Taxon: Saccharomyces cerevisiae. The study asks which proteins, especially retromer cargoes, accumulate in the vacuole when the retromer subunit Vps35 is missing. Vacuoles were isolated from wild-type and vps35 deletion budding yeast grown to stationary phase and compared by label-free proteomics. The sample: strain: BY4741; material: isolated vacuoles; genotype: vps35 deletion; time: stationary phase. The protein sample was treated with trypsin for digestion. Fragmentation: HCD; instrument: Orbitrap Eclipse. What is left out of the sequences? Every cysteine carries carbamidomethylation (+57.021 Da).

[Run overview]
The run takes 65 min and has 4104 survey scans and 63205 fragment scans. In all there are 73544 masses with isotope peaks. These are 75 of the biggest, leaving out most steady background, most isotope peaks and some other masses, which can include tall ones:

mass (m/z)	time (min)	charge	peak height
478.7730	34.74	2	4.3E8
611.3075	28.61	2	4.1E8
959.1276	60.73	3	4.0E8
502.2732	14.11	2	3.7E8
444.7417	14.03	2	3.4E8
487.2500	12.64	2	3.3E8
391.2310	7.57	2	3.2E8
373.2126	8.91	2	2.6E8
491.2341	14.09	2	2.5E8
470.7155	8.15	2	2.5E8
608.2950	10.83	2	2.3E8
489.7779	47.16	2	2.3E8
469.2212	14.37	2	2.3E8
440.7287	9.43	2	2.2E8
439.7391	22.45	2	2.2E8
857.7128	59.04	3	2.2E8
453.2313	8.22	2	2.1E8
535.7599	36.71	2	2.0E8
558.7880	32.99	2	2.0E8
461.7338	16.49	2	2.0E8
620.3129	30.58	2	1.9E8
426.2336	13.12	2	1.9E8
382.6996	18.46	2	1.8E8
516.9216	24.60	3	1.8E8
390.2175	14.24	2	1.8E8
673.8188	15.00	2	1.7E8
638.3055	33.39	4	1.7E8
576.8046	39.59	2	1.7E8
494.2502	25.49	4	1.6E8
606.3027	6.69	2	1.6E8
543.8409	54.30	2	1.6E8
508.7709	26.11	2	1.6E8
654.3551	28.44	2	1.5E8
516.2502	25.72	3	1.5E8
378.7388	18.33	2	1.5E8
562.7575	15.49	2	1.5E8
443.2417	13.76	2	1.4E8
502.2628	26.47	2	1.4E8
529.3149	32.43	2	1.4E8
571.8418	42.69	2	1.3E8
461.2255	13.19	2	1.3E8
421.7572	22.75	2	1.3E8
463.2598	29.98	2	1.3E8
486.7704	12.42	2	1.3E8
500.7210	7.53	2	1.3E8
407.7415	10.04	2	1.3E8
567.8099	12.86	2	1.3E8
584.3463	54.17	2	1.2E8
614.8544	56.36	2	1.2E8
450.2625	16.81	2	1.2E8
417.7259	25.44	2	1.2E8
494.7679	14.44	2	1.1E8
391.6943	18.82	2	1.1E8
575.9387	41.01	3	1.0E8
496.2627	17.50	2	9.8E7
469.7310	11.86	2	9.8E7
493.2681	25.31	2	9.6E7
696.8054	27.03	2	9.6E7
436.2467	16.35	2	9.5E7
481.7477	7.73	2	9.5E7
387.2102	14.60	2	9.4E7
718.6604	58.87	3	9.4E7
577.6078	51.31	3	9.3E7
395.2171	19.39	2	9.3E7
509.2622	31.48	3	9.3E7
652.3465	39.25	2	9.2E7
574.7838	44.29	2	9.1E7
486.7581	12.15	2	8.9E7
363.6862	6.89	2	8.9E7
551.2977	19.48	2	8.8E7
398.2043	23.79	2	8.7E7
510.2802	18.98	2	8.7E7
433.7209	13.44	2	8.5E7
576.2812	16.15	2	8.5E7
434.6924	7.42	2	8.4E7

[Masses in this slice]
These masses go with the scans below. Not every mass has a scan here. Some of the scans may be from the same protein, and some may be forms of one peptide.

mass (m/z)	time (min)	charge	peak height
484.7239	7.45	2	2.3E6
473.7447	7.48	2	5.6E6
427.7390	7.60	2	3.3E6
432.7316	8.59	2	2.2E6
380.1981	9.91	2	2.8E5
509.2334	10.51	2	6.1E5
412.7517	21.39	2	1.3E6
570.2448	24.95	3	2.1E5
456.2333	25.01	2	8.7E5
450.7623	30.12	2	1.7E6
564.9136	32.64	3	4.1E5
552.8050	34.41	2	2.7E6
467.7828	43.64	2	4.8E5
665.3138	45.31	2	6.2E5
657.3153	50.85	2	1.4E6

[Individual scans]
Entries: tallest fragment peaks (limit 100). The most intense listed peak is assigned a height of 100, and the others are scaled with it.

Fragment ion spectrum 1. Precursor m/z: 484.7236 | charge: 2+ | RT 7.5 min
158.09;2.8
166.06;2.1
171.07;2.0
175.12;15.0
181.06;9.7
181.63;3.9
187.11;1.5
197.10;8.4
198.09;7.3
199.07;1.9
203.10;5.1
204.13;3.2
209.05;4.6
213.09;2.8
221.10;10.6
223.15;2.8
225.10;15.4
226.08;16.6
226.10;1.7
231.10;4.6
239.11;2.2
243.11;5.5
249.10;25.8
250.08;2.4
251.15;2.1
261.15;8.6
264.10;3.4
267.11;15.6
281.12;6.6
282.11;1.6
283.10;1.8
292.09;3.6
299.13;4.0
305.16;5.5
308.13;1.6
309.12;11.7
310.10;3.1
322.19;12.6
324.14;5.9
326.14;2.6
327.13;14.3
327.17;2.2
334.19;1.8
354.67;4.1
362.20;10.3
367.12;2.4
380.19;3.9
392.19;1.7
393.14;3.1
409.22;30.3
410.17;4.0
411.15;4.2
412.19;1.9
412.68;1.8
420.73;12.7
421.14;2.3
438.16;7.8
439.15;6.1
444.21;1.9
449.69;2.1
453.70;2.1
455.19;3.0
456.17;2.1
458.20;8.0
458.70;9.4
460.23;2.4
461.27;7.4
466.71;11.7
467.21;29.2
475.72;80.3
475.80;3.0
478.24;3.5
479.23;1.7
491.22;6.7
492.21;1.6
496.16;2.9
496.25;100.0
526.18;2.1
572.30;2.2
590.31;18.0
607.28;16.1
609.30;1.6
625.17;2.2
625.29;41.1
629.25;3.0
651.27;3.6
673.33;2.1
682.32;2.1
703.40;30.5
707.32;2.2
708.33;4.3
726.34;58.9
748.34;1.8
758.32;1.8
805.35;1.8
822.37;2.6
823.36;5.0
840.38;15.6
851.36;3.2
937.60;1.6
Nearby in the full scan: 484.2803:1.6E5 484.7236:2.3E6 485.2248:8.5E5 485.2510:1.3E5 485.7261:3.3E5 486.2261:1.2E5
Peptide candidates:
  QNTESSFR: 99%
Source protein: Phosphatidylinositol transfer protein PDR17 (PDR17, P53844)
Peaks accounted for: 158.09 (y_1-NH3); 175.12 (y_1); 203.10 (internal TE-CO); 213.09 (internal TE-H2O); 225.10 (b_2-H2O); 226.08 (b_2-NH3); 231.10 (internal TE); 243.11 (b_2); 305.16 (y_2-NH3); 322.19 (y_2); 326.14 (b_3-H2O); 327.13 (b_3-NH3); 354.67 (y_6-H2O 2+); 392.19 (y_3-NH3); 409.22 (y_3); 455.19 (b_4-H2O); 456.17 (b_4-NH3); 475.72 (precursor-H2O 2+); 478.24 (y_4-H2O); 496.25 (y_4); 607.28 (y_5-H2O); 625.29 (y_5); 629.25 (b_6-H2O); 708.33 (y_6-H2O); 726.34 (y_6); 822.37 (y_7-H2O); 823.36 (y_7-NH3); 840.38 (y_7)
Likely also present: EHLEVTGGK, charge 2, m/z 485.25; its peaks: 204.13 (y_2); 261.15 (y_3); 267.11 (b_2); 380.19 (b_3); 461.27 (y_5); 590.31 (y_6); 703.40 (y_7)

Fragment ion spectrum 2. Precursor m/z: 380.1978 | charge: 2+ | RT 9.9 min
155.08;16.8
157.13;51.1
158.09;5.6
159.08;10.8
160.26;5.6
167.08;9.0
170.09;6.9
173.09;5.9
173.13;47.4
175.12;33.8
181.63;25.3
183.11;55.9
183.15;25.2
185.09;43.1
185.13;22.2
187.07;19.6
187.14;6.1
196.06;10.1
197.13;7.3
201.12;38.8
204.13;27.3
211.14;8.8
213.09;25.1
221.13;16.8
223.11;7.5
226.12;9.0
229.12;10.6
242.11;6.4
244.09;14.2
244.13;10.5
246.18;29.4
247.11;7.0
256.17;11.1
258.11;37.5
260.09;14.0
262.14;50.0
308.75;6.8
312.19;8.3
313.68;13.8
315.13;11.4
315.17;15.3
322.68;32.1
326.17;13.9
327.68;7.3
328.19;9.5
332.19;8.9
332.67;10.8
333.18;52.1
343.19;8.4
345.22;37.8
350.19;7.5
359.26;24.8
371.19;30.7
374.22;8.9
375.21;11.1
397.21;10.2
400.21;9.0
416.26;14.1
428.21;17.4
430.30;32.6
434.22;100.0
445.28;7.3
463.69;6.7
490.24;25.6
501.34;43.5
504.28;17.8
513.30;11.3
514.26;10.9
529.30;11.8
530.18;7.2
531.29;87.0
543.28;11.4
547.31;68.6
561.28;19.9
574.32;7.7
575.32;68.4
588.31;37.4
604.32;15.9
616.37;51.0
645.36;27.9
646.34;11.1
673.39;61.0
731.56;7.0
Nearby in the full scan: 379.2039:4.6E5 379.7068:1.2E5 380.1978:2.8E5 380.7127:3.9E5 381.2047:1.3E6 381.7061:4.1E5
Peptide candidates:
  DPLTADK: 85%
  something unlisted: 15%
Source protein: Phosphatidylinositol transfer protein PDR17 (PDR17, P53844)
Peaks accounted for: 185.09 (a_2); 213.09 (b_2); 244.13 (y_2-H2O); 262.14 (y_2); 313.68 (y_6-H2O 2+); 315.17 (y_3-H2O); 322.68 (y_6 2+); 326.17 (b_3); 333.18 (y_3); 371.19 (precursor-H2O 2+); 434.22 (y_4); 529.30 (y_5-H2O); 547.31 (y_5)

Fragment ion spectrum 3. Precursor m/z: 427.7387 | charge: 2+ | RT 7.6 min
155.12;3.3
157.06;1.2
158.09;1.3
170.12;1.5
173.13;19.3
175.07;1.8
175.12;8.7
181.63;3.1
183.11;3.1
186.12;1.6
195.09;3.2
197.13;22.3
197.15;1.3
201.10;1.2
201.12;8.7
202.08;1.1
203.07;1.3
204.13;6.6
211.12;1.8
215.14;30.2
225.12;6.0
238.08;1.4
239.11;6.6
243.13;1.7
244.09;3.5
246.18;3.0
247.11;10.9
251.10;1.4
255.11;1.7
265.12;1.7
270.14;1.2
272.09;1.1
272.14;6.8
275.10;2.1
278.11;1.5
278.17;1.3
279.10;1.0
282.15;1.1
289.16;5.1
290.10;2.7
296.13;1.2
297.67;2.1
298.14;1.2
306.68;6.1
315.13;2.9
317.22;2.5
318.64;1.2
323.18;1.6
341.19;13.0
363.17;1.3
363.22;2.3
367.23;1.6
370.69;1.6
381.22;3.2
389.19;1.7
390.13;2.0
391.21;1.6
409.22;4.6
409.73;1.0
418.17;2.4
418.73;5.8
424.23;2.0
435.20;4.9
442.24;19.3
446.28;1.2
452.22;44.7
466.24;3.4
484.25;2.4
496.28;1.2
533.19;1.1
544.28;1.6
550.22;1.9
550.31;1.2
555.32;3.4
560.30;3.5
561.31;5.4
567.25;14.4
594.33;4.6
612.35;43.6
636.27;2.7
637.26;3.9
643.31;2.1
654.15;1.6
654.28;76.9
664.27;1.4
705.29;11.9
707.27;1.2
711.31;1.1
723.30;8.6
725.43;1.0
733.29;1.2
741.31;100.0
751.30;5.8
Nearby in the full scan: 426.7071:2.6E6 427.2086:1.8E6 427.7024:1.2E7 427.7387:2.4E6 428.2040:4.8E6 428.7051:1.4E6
Peptide candidates:
  EIGLTHGK: 99%
Source protein: Phosphatidylinositol transfer protein PDR17 (PDR17, P53844)
Peaks accounted for: 186.12 (y_2-H2O); 204.13 (y_2); 215.14 (a_2); 225.12 (b_2-H2O); 243.13 (b_2); 278.17 (y_5 2+); 282.15 (b_3-H2O); 297.67 (y_6-H2O 2+); 306.68 (y_6 2+); 323.18 (y_3-H2O); 341.19 (y_3); 363.22 (y_7 2+); 409.22 (internal GLTH); 418.73 (precursor-H2O 2+); 424.23 (y_4-H2O); 442.24 (y_4); 496.28 (b_5-H2O); 555.32 (y_5); 594.33 (y_6-H2O); 612.35 (y_6); 725.43 (y_7)
Likely also present: LSSDYNR, charge 2, m/z 427.70; its peaks: 175.12 (y_1); 201.12 (b_2); 289.16 (y_2); 452.22 (y_3); 567.25 (y_4); 654.28 (y_5); 741.31 (y_6)

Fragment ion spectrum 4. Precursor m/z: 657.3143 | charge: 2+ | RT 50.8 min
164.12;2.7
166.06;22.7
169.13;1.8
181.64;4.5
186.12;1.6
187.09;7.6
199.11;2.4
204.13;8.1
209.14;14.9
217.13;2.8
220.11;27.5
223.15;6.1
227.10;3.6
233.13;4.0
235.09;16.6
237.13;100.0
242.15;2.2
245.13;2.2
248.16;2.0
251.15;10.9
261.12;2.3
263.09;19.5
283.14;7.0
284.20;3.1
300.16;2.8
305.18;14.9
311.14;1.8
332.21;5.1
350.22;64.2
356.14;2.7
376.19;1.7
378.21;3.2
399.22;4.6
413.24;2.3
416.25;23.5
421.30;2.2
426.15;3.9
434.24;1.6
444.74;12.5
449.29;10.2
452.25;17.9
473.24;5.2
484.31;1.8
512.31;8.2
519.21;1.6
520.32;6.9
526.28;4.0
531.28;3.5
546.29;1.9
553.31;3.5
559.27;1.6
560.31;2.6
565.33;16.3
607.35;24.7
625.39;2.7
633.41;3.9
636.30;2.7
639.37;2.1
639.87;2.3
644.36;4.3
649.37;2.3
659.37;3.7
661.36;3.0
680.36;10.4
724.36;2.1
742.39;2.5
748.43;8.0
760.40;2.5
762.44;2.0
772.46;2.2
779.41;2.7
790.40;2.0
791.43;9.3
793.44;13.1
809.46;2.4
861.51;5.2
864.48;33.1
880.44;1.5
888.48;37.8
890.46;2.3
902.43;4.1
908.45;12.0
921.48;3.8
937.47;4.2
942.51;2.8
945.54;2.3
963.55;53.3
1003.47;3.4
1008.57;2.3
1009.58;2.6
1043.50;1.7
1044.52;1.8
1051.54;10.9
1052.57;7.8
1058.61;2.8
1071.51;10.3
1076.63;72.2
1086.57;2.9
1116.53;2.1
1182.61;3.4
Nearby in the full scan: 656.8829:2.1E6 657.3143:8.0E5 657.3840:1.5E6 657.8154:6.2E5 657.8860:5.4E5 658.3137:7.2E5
Peptide candidates:
  MMYPFLDPATK: 99%
Source protein: Phosphatidylinositol transfer protein PDR17 (PDR17, P53844)
Peaks accounted for: 235.09 (a_2); 248.16 (y_2); 263.09 (b_2); 399.22 (y_4-NH3); 416.25 (y_4); 426.15 (b_3); 444.74 (y_8 2+); 526.28 (y_9 2+); 531.28 (y_5); 644.36 (y_6); 791.43 (y_7); 888.48 (y_8); 1051.54 (y_9)

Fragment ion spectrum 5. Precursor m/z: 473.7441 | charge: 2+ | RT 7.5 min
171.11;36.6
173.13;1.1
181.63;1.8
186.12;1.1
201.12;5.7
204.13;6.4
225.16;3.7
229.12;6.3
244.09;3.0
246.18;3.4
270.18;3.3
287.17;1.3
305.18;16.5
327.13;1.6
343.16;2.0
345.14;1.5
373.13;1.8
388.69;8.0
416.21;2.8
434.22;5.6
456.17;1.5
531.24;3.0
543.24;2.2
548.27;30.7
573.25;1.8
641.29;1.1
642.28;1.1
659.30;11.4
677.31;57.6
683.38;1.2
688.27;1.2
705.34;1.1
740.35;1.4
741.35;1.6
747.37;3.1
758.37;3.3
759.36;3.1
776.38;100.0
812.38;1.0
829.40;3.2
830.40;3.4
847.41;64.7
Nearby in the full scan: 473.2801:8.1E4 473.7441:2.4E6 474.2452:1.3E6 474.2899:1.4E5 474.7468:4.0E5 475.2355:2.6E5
Peptide candidates:
  VAVENETGK: 99%
Source protein: Phosphatidylinositol transfer protein PDR17 (PDR17, P53844)
Peaks accounted for: 171.11 (b_2); 186.12 (y_2-H2O); 201.12 (internal VE-CO); 204.13 (y_2); 229.12 (internal VE); 244.09 (internal EN); 270.18 (b_3); 287.17 (y_3-H2O); 305.18 (y_3); 327.13 (internal NET-H2O); 343.16 (internal VEN); 345.14 (internal NET); 373.13 (internal ENE); 388.69 (y_7 2+); 416.21 (y_4-H2O); 434.22 (y_4); 531.24 (y_5-NH3); 548.27 (y_5); 659.30 (y_6-H2O); 677.31 (y_6); 758.37 (y_7-H2O); 759.36 (y_7-NH3); 776.38 (y_7); 829.40 (y_8-H2O); 830.40 (y_8-NH3); 847.41 (y_8)

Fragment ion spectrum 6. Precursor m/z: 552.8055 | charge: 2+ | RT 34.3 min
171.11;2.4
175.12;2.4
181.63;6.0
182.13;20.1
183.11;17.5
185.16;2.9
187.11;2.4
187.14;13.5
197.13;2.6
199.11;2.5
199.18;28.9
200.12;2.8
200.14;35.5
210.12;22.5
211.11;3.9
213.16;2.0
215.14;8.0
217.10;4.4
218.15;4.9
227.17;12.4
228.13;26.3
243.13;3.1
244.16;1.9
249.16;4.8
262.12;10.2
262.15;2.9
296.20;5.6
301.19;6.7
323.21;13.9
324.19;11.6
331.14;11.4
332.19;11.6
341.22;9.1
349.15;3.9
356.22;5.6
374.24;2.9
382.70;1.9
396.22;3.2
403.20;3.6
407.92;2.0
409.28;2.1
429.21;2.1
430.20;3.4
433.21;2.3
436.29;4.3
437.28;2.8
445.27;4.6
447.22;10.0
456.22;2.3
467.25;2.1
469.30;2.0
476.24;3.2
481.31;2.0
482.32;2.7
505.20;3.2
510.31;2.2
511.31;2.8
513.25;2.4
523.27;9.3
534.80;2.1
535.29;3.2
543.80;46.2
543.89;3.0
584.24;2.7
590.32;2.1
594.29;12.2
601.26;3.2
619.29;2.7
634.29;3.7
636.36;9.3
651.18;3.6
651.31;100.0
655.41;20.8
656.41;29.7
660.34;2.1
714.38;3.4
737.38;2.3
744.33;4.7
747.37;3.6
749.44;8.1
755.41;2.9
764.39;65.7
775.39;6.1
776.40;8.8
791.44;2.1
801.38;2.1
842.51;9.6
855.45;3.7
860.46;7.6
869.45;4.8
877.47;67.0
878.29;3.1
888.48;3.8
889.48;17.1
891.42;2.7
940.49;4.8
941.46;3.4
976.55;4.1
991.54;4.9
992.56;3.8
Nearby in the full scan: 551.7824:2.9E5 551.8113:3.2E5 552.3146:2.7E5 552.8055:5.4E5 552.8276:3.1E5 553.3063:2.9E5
Peptide candidates:
  QVILGFDNAK: 99%
Source protein: Phosphatidylinositol transfer protein PDR17 (PDR17, P53844)
Peaks accounted for: 171.11 (internal LG); 185.16 (internal VI-CO); 200.14 (a_2); 210.12 (b_2-H2O); 211.11 (b_2-NH3); 213.16 (internal VI); 218.15 (y_2); 228.13 (b_2); 323.21 (b_3-H2O); 324.19 (b_3-NH3); 332.19 (y_3); 341.22 (b_3); 382.70 (y_7 2+); 429.21 (y_4-H2O); 430.20 (y_4-NH3); 433.21 (internal LGFD); 436.29 (b_4-H2O); 437.28 (b_4-NH3); 447.22 (y_4); 543.80 (precursor-H2O 2+); 594.29 (y_5); 634.29 (y_6-NH3); 651.31 (y_6); 747.37 (y_7-NH3); 755.41 (b_7-H2O); 764.39 (y_7); 860.46 (y_8-NH3); 869.45 (b_8-H2O); 877.47 (y_8); 940.49 (b_9-H2O); 941.46 (b_9-NH3); 976.55 (y_9)
Likely also present: IIELISSTTK, charge 2, m/z 552.83; its peaks: 227.17 (b_2); 356.22 (b_3); 469.30 (b_4); 523.27 (y_5); 636.36 (y_6); 749.44 (y_7)

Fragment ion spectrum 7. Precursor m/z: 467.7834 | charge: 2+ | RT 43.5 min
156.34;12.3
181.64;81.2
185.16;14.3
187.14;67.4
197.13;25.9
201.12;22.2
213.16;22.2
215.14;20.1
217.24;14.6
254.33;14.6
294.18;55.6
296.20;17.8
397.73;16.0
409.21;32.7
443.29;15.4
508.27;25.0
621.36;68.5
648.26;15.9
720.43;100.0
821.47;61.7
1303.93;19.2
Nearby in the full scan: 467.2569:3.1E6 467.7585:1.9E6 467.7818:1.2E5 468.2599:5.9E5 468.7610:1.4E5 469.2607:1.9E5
Peptide candidates:
  ITVLVDFK: 99%
Source protein: Phosphatidylinositol transfer protein PDR17 (PDR17, P53844)
Peaks accounted for: 185.16 (internal VL-CO); 187.14 (a_2); 197.13 (b_2-H2O); 201.12 (internal TV); 213.16 (internal VL); 215.14 (b_2); 294.18 (y_2); 296.20 (b_3-H2O); 409.21 (y_3); 508.27 (y_4); 621.36 (y_5); 720.43 (y_6); 821.47 (y_7)

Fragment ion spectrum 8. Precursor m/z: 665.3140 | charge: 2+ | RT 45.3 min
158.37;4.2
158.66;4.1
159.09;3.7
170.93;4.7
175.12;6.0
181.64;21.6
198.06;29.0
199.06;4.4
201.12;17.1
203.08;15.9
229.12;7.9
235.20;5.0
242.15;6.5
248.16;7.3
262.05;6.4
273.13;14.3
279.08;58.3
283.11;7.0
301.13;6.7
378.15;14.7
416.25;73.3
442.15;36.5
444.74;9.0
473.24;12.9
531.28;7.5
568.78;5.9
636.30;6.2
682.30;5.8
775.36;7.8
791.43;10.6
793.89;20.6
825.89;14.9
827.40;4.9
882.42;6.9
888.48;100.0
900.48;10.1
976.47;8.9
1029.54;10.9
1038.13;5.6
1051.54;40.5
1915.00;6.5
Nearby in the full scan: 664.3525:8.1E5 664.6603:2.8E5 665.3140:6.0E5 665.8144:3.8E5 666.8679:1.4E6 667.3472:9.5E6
Against scan 4, the neutral mass is about 16.00 Da heavier. The peaks in common include that scan's y_2, y_4, y_5, y_7, y_8, y_8 2+ and y_9. Shifted by that mass: scan 4's b_2 to 279.08, b_3 to 442.15.
Peptide candidates:
  MM(+15.99)YPFLDPATK: 70%
  M(+15.99)MYPFLDPATK: 30%
The site of the modification is ambiguous.
Source protein: Phosphatidylinositol transfer protein PDR17 (PDR17, P53844)
Fragments explained for the leading candidate: 201.12 (internal LD-CO); 229.12 (internal LD); 248.16 (y_2); 279.08 (b_2); 378.15 (b_3-CH4SO); 416.25 (y_4); 442.15 (b_3); 444.74 (y_8 2+); 473.24 (internal PFLD); 531.28 (y_5); 791.43 (y_7); 888.48 (y_8); 1051.54 (y_9)

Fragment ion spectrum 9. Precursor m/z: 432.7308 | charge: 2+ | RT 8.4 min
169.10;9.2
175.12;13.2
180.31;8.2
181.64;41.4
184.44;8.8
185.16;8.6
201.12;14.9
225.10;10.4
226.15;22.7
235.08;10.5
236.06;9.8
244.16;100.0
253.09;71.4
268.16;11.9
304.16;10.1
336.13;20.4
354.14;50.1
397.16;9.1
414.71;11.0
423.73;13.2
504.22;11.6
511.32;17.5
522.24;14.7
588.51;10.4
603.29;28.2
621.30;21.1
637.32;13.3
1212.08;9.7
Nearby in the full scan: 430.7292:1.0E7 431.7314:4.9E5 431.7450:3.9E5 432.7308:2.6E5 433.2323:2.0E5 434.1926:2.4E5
Peptide candidates:
  DHTPAVPK: 99%
Source protein: Phosphatidylinositol transfer protein PDR17 (PDR17, P53844)
Peaks accounted for: 169.10 (internal PA); 225.10 (a_2); 226.15 (y_2-H2O); 235.08 (b_2-H2O); 244.16 (y_2); 253.09 (b_2); 268.16 (internal PAV); 336.13 (b_3-H2O); 354.14 (b_3); 423.73 (precursor-H2O 2+); 504.22 (b_5-H2O); 511.32 (y_5); 603.29 (b_6-H2O); 621.30 (b_6)

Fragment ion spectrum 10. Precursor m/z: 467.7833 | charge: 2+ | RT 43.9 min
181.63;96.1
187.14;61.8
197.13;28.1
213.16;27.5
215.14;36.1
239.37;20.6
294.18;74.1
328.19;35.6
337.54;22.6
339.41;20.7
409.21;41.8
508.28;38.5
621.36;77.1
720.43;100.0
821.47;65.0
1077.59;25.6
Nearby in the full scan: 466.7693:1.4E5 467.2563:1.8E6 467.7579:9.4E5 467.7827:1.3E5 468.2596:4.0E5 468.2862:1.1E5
Same precursor as scan 7 and at about the same time. Recurring here: that scan's b_2, y_2, y_3, y_4, y_5, y_6 and y_7.
Peptide candidates:
  ITVLVDFK: 99%
Source protein: Phosphatidylinositol transfer protein PDR17 (PDR17, P53844)
Peaks accounted for: 187.14 (a_2); 197.13 (b_2-H2O); 213.16 (internal VL); 215.14 (b_2); 294.18 (y_2); 328.19 (internal LVD); 409.21 (y_3); 508.28 (y_4); 621.36 (y_5); 720.43 (y_6); 821.47 (y_7)

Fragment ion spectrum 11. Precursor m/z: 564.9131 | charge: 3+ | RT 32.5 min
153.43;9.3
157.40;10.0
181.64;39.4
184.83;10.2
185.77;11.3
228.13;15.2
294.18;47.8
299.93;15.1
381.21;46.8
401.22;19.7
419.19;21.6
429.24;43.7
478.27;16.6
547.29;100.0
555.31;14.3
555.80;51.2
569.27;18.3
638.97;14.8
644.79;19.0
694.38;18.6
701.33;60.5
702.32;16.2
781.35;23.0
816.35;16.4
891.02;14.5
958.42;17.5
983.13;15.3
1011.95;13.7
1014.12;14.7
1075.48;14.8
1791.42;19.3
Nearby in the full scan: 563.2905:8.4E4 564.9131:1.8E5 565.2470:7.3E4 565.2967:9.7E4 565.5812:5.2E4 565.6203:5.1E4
Peptide candidates:
  MCLNVMQDHYPER: 99%
Source protein: Phosphatidylinositol transfer protein PDR17 (PDR17, P53844)
Peaks accounted for: 401.22 (y_3); 644.79 (y_10 2+); 701.33 (y_5); 781.35 (y_12 2+); 816.35 (y_6); 1075.48 (y_8)

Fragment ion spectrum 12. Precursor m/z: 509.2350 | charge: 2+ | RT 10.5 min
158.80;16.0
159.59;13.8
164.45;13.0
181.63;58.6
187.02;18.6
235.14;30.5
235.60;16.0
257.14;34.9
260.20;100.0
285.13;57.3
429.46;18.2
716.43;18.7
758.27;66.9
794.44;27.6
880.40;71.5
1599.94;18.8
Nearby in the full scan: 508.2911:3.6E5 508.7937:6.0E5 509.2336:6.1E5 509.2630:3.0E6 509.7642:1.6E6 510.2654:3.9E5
Peptide candidates:
  HFQDDDLK: 90%
Source protein: Phosphatidylinositol transfer protein PDR17 (PDR17, P53844)
Peaks accounted for: 257.14 (a_2); 260.20 (y_2); 285.13 (b_2); 758.27 (b_6); 880.40 (y_7)

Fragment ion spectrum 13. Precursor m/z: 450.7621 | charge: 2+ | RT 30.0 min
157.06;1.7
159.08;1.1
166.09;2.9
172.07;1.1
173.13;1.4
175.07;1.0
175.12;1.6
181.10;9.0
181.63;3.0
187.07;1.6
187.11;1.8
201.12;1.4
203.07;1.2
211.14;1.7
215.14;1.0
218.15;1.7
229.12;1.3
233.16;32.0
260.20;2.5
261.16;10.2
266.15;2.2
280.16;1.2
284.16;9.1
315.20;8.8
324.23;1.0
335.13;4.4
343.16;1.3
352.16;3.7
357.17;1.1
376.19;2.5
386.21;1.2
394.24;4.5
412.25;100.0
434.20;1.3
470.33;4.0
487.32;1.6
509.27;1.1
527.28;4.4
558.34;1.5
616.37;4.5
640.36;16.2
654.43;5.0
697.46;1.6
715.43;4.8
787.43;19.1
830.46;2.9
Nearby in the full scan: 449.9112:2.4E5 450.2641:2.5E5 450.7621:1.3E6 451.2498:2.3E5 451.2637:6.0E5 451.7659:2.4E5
Peptide candidates:
  IFLDPPAK: 99%
Source protein: Phosphatidylinositol transfer protein PDR17 (PDR17, P53844)
Peaks accounted for: 201.12 (y_2-NH3); 218.15 (y_2); 229.12 (internal LD); 233.16 (a_2); 261.16 (b_2); 266.15 (internal PPA); 315.20 (y_3); 376.19 (internal FLD); 394.24 (y_4-H2O); 412.25 (y_4); 509.27 (y_5-H2O); 527.28 (y_5); 640.36 (y_6); 787.43 (y_7)

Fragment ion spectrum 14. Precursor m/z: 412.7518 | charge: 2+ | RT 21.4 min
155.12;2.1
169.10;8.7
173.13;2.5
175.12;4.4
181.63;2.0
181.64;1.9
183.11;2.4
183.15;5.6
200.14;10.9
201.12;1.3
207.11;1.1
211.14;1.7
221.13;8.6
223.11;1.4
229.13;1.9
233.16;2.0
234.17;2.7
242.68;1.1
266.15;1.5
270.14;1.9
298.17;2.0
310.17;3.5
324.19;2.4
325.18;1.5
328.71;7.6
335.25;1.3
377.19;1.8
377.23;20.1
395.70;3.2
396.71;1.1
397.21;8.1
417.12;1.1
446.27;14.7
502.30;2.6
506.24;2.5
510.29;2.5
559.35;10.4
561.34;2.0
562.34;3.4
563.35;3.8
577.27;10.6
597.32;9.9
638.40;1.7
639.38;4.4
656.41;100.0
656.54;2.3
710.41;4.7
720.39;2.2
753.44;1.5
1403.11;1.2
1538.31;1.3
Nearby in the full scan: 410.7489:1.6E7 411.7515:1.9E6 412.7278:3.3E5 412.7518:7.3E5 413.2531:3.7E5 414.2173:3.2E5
Peptide candidates:
  APPISIAR: 99%
Source protein: Phosphatidylinositol transfer protein PDR17 (PDR17, P53844)
Peaks accounted for: 169.10 (b_2); 173.13 (internal IS-CO); 175.12 (y_1); 183.11 (internal IS-H2O); 183.15 (internal PI-CO); 201.12 (internal IS); 211.14 (internal PI); 229.13 (y_2-NH3); 266.15 (b_3); 298.17 (internal PIS); 328.71 (y_6 2+); 377.23 (y_7 2+); 446.27 (y_4); 559.35 (y_5); 561.34 (b_6-H2O); 638.40 (y_6-H2O); 639.38 (y_6-NH3); 656.41 (y_6)

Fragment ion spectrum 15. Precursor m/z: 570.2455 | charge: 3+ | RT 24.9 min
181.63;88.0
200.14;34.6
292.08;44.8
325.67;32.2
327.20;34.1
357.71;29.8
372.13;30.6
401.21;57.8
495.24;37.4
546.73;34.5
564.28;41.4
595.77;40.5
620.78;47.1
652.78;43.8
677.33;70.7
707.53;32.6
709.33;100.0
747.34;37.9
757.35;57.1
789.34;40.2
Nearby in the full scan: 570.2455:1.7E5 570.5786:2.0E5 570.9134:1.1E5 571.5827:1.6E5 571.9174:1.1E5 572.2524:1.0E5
Relative to scan 11, this peptide measures about 16.00 Da heavier. Shared peaks include that scan's y_3. Shifted by that mass, divided by the ion's charge: that scan's y_10 2+ to 652.78, y_12 2+ to 789.34.
Peptide candidates:
  MCLNVM(+15.99)QDHYPER: 99%
Source protein: Phosphatidylinositol transfer protein PDR17 (PDR17, P53844)
Peaks accounted for: 292.08 (b_2); 327.20 (internal LNV); 401.21 (y_3); 564.28 (y_4); 595.77 (y_9 2+); 620.78 (y_10-CH4SO 2+); 652.78 (y_10 2+); 677.33 (y_11-CH4SO 2+); 709.33 (y_11 2+); 757.35 (y_12-CH4SO 2+); 789.34 (y_12 2+)

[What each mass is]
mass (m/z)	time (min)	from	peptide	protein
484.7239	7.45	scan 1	QNTESSFR	PDR17
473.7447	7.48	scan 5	VAVENETGK	PDR17
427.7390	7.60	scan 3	EIGLTHGK	PDR17
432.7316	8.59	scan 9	DHTPAVPK	PDR17
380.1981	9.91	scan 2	DPLTADK	PDR17
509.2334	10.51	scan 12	HFQDDDLK	PDR17
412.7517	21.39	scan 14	APPISIAR	PDR17
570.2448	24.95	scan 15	MCLNVM(+15.99)QDHYPER	PDR17
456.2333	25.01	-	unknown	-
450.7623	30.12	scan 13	IFLDPPAK	PDR17
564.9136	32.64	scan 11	MCLNVMQDHYPER	PDR17
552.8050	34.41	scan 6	QVILGFDNAK	PDR17
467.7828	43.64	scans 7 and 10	ITVLVDFK	PDR17
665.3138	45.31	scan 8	MM(+15.99)YPFLDPATK (site uncertain)	PDR17
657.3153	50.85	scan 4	MMYPFLDPATK	PDR17

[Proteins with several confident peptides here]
- Scans 1, 2, 3, 4, 5, 6, 7, 8, 9, 10, 11, 12, 13, 14 and 15: 12 peptides of Phosphatidylinositol transfer protein PDR17 (PDR17, P53844). These scans cover residues 9-16, 25-32, 56-63, 122-129, 133-158, 169-176, 199-206, 218-238 and 257-267 of its 350 residues.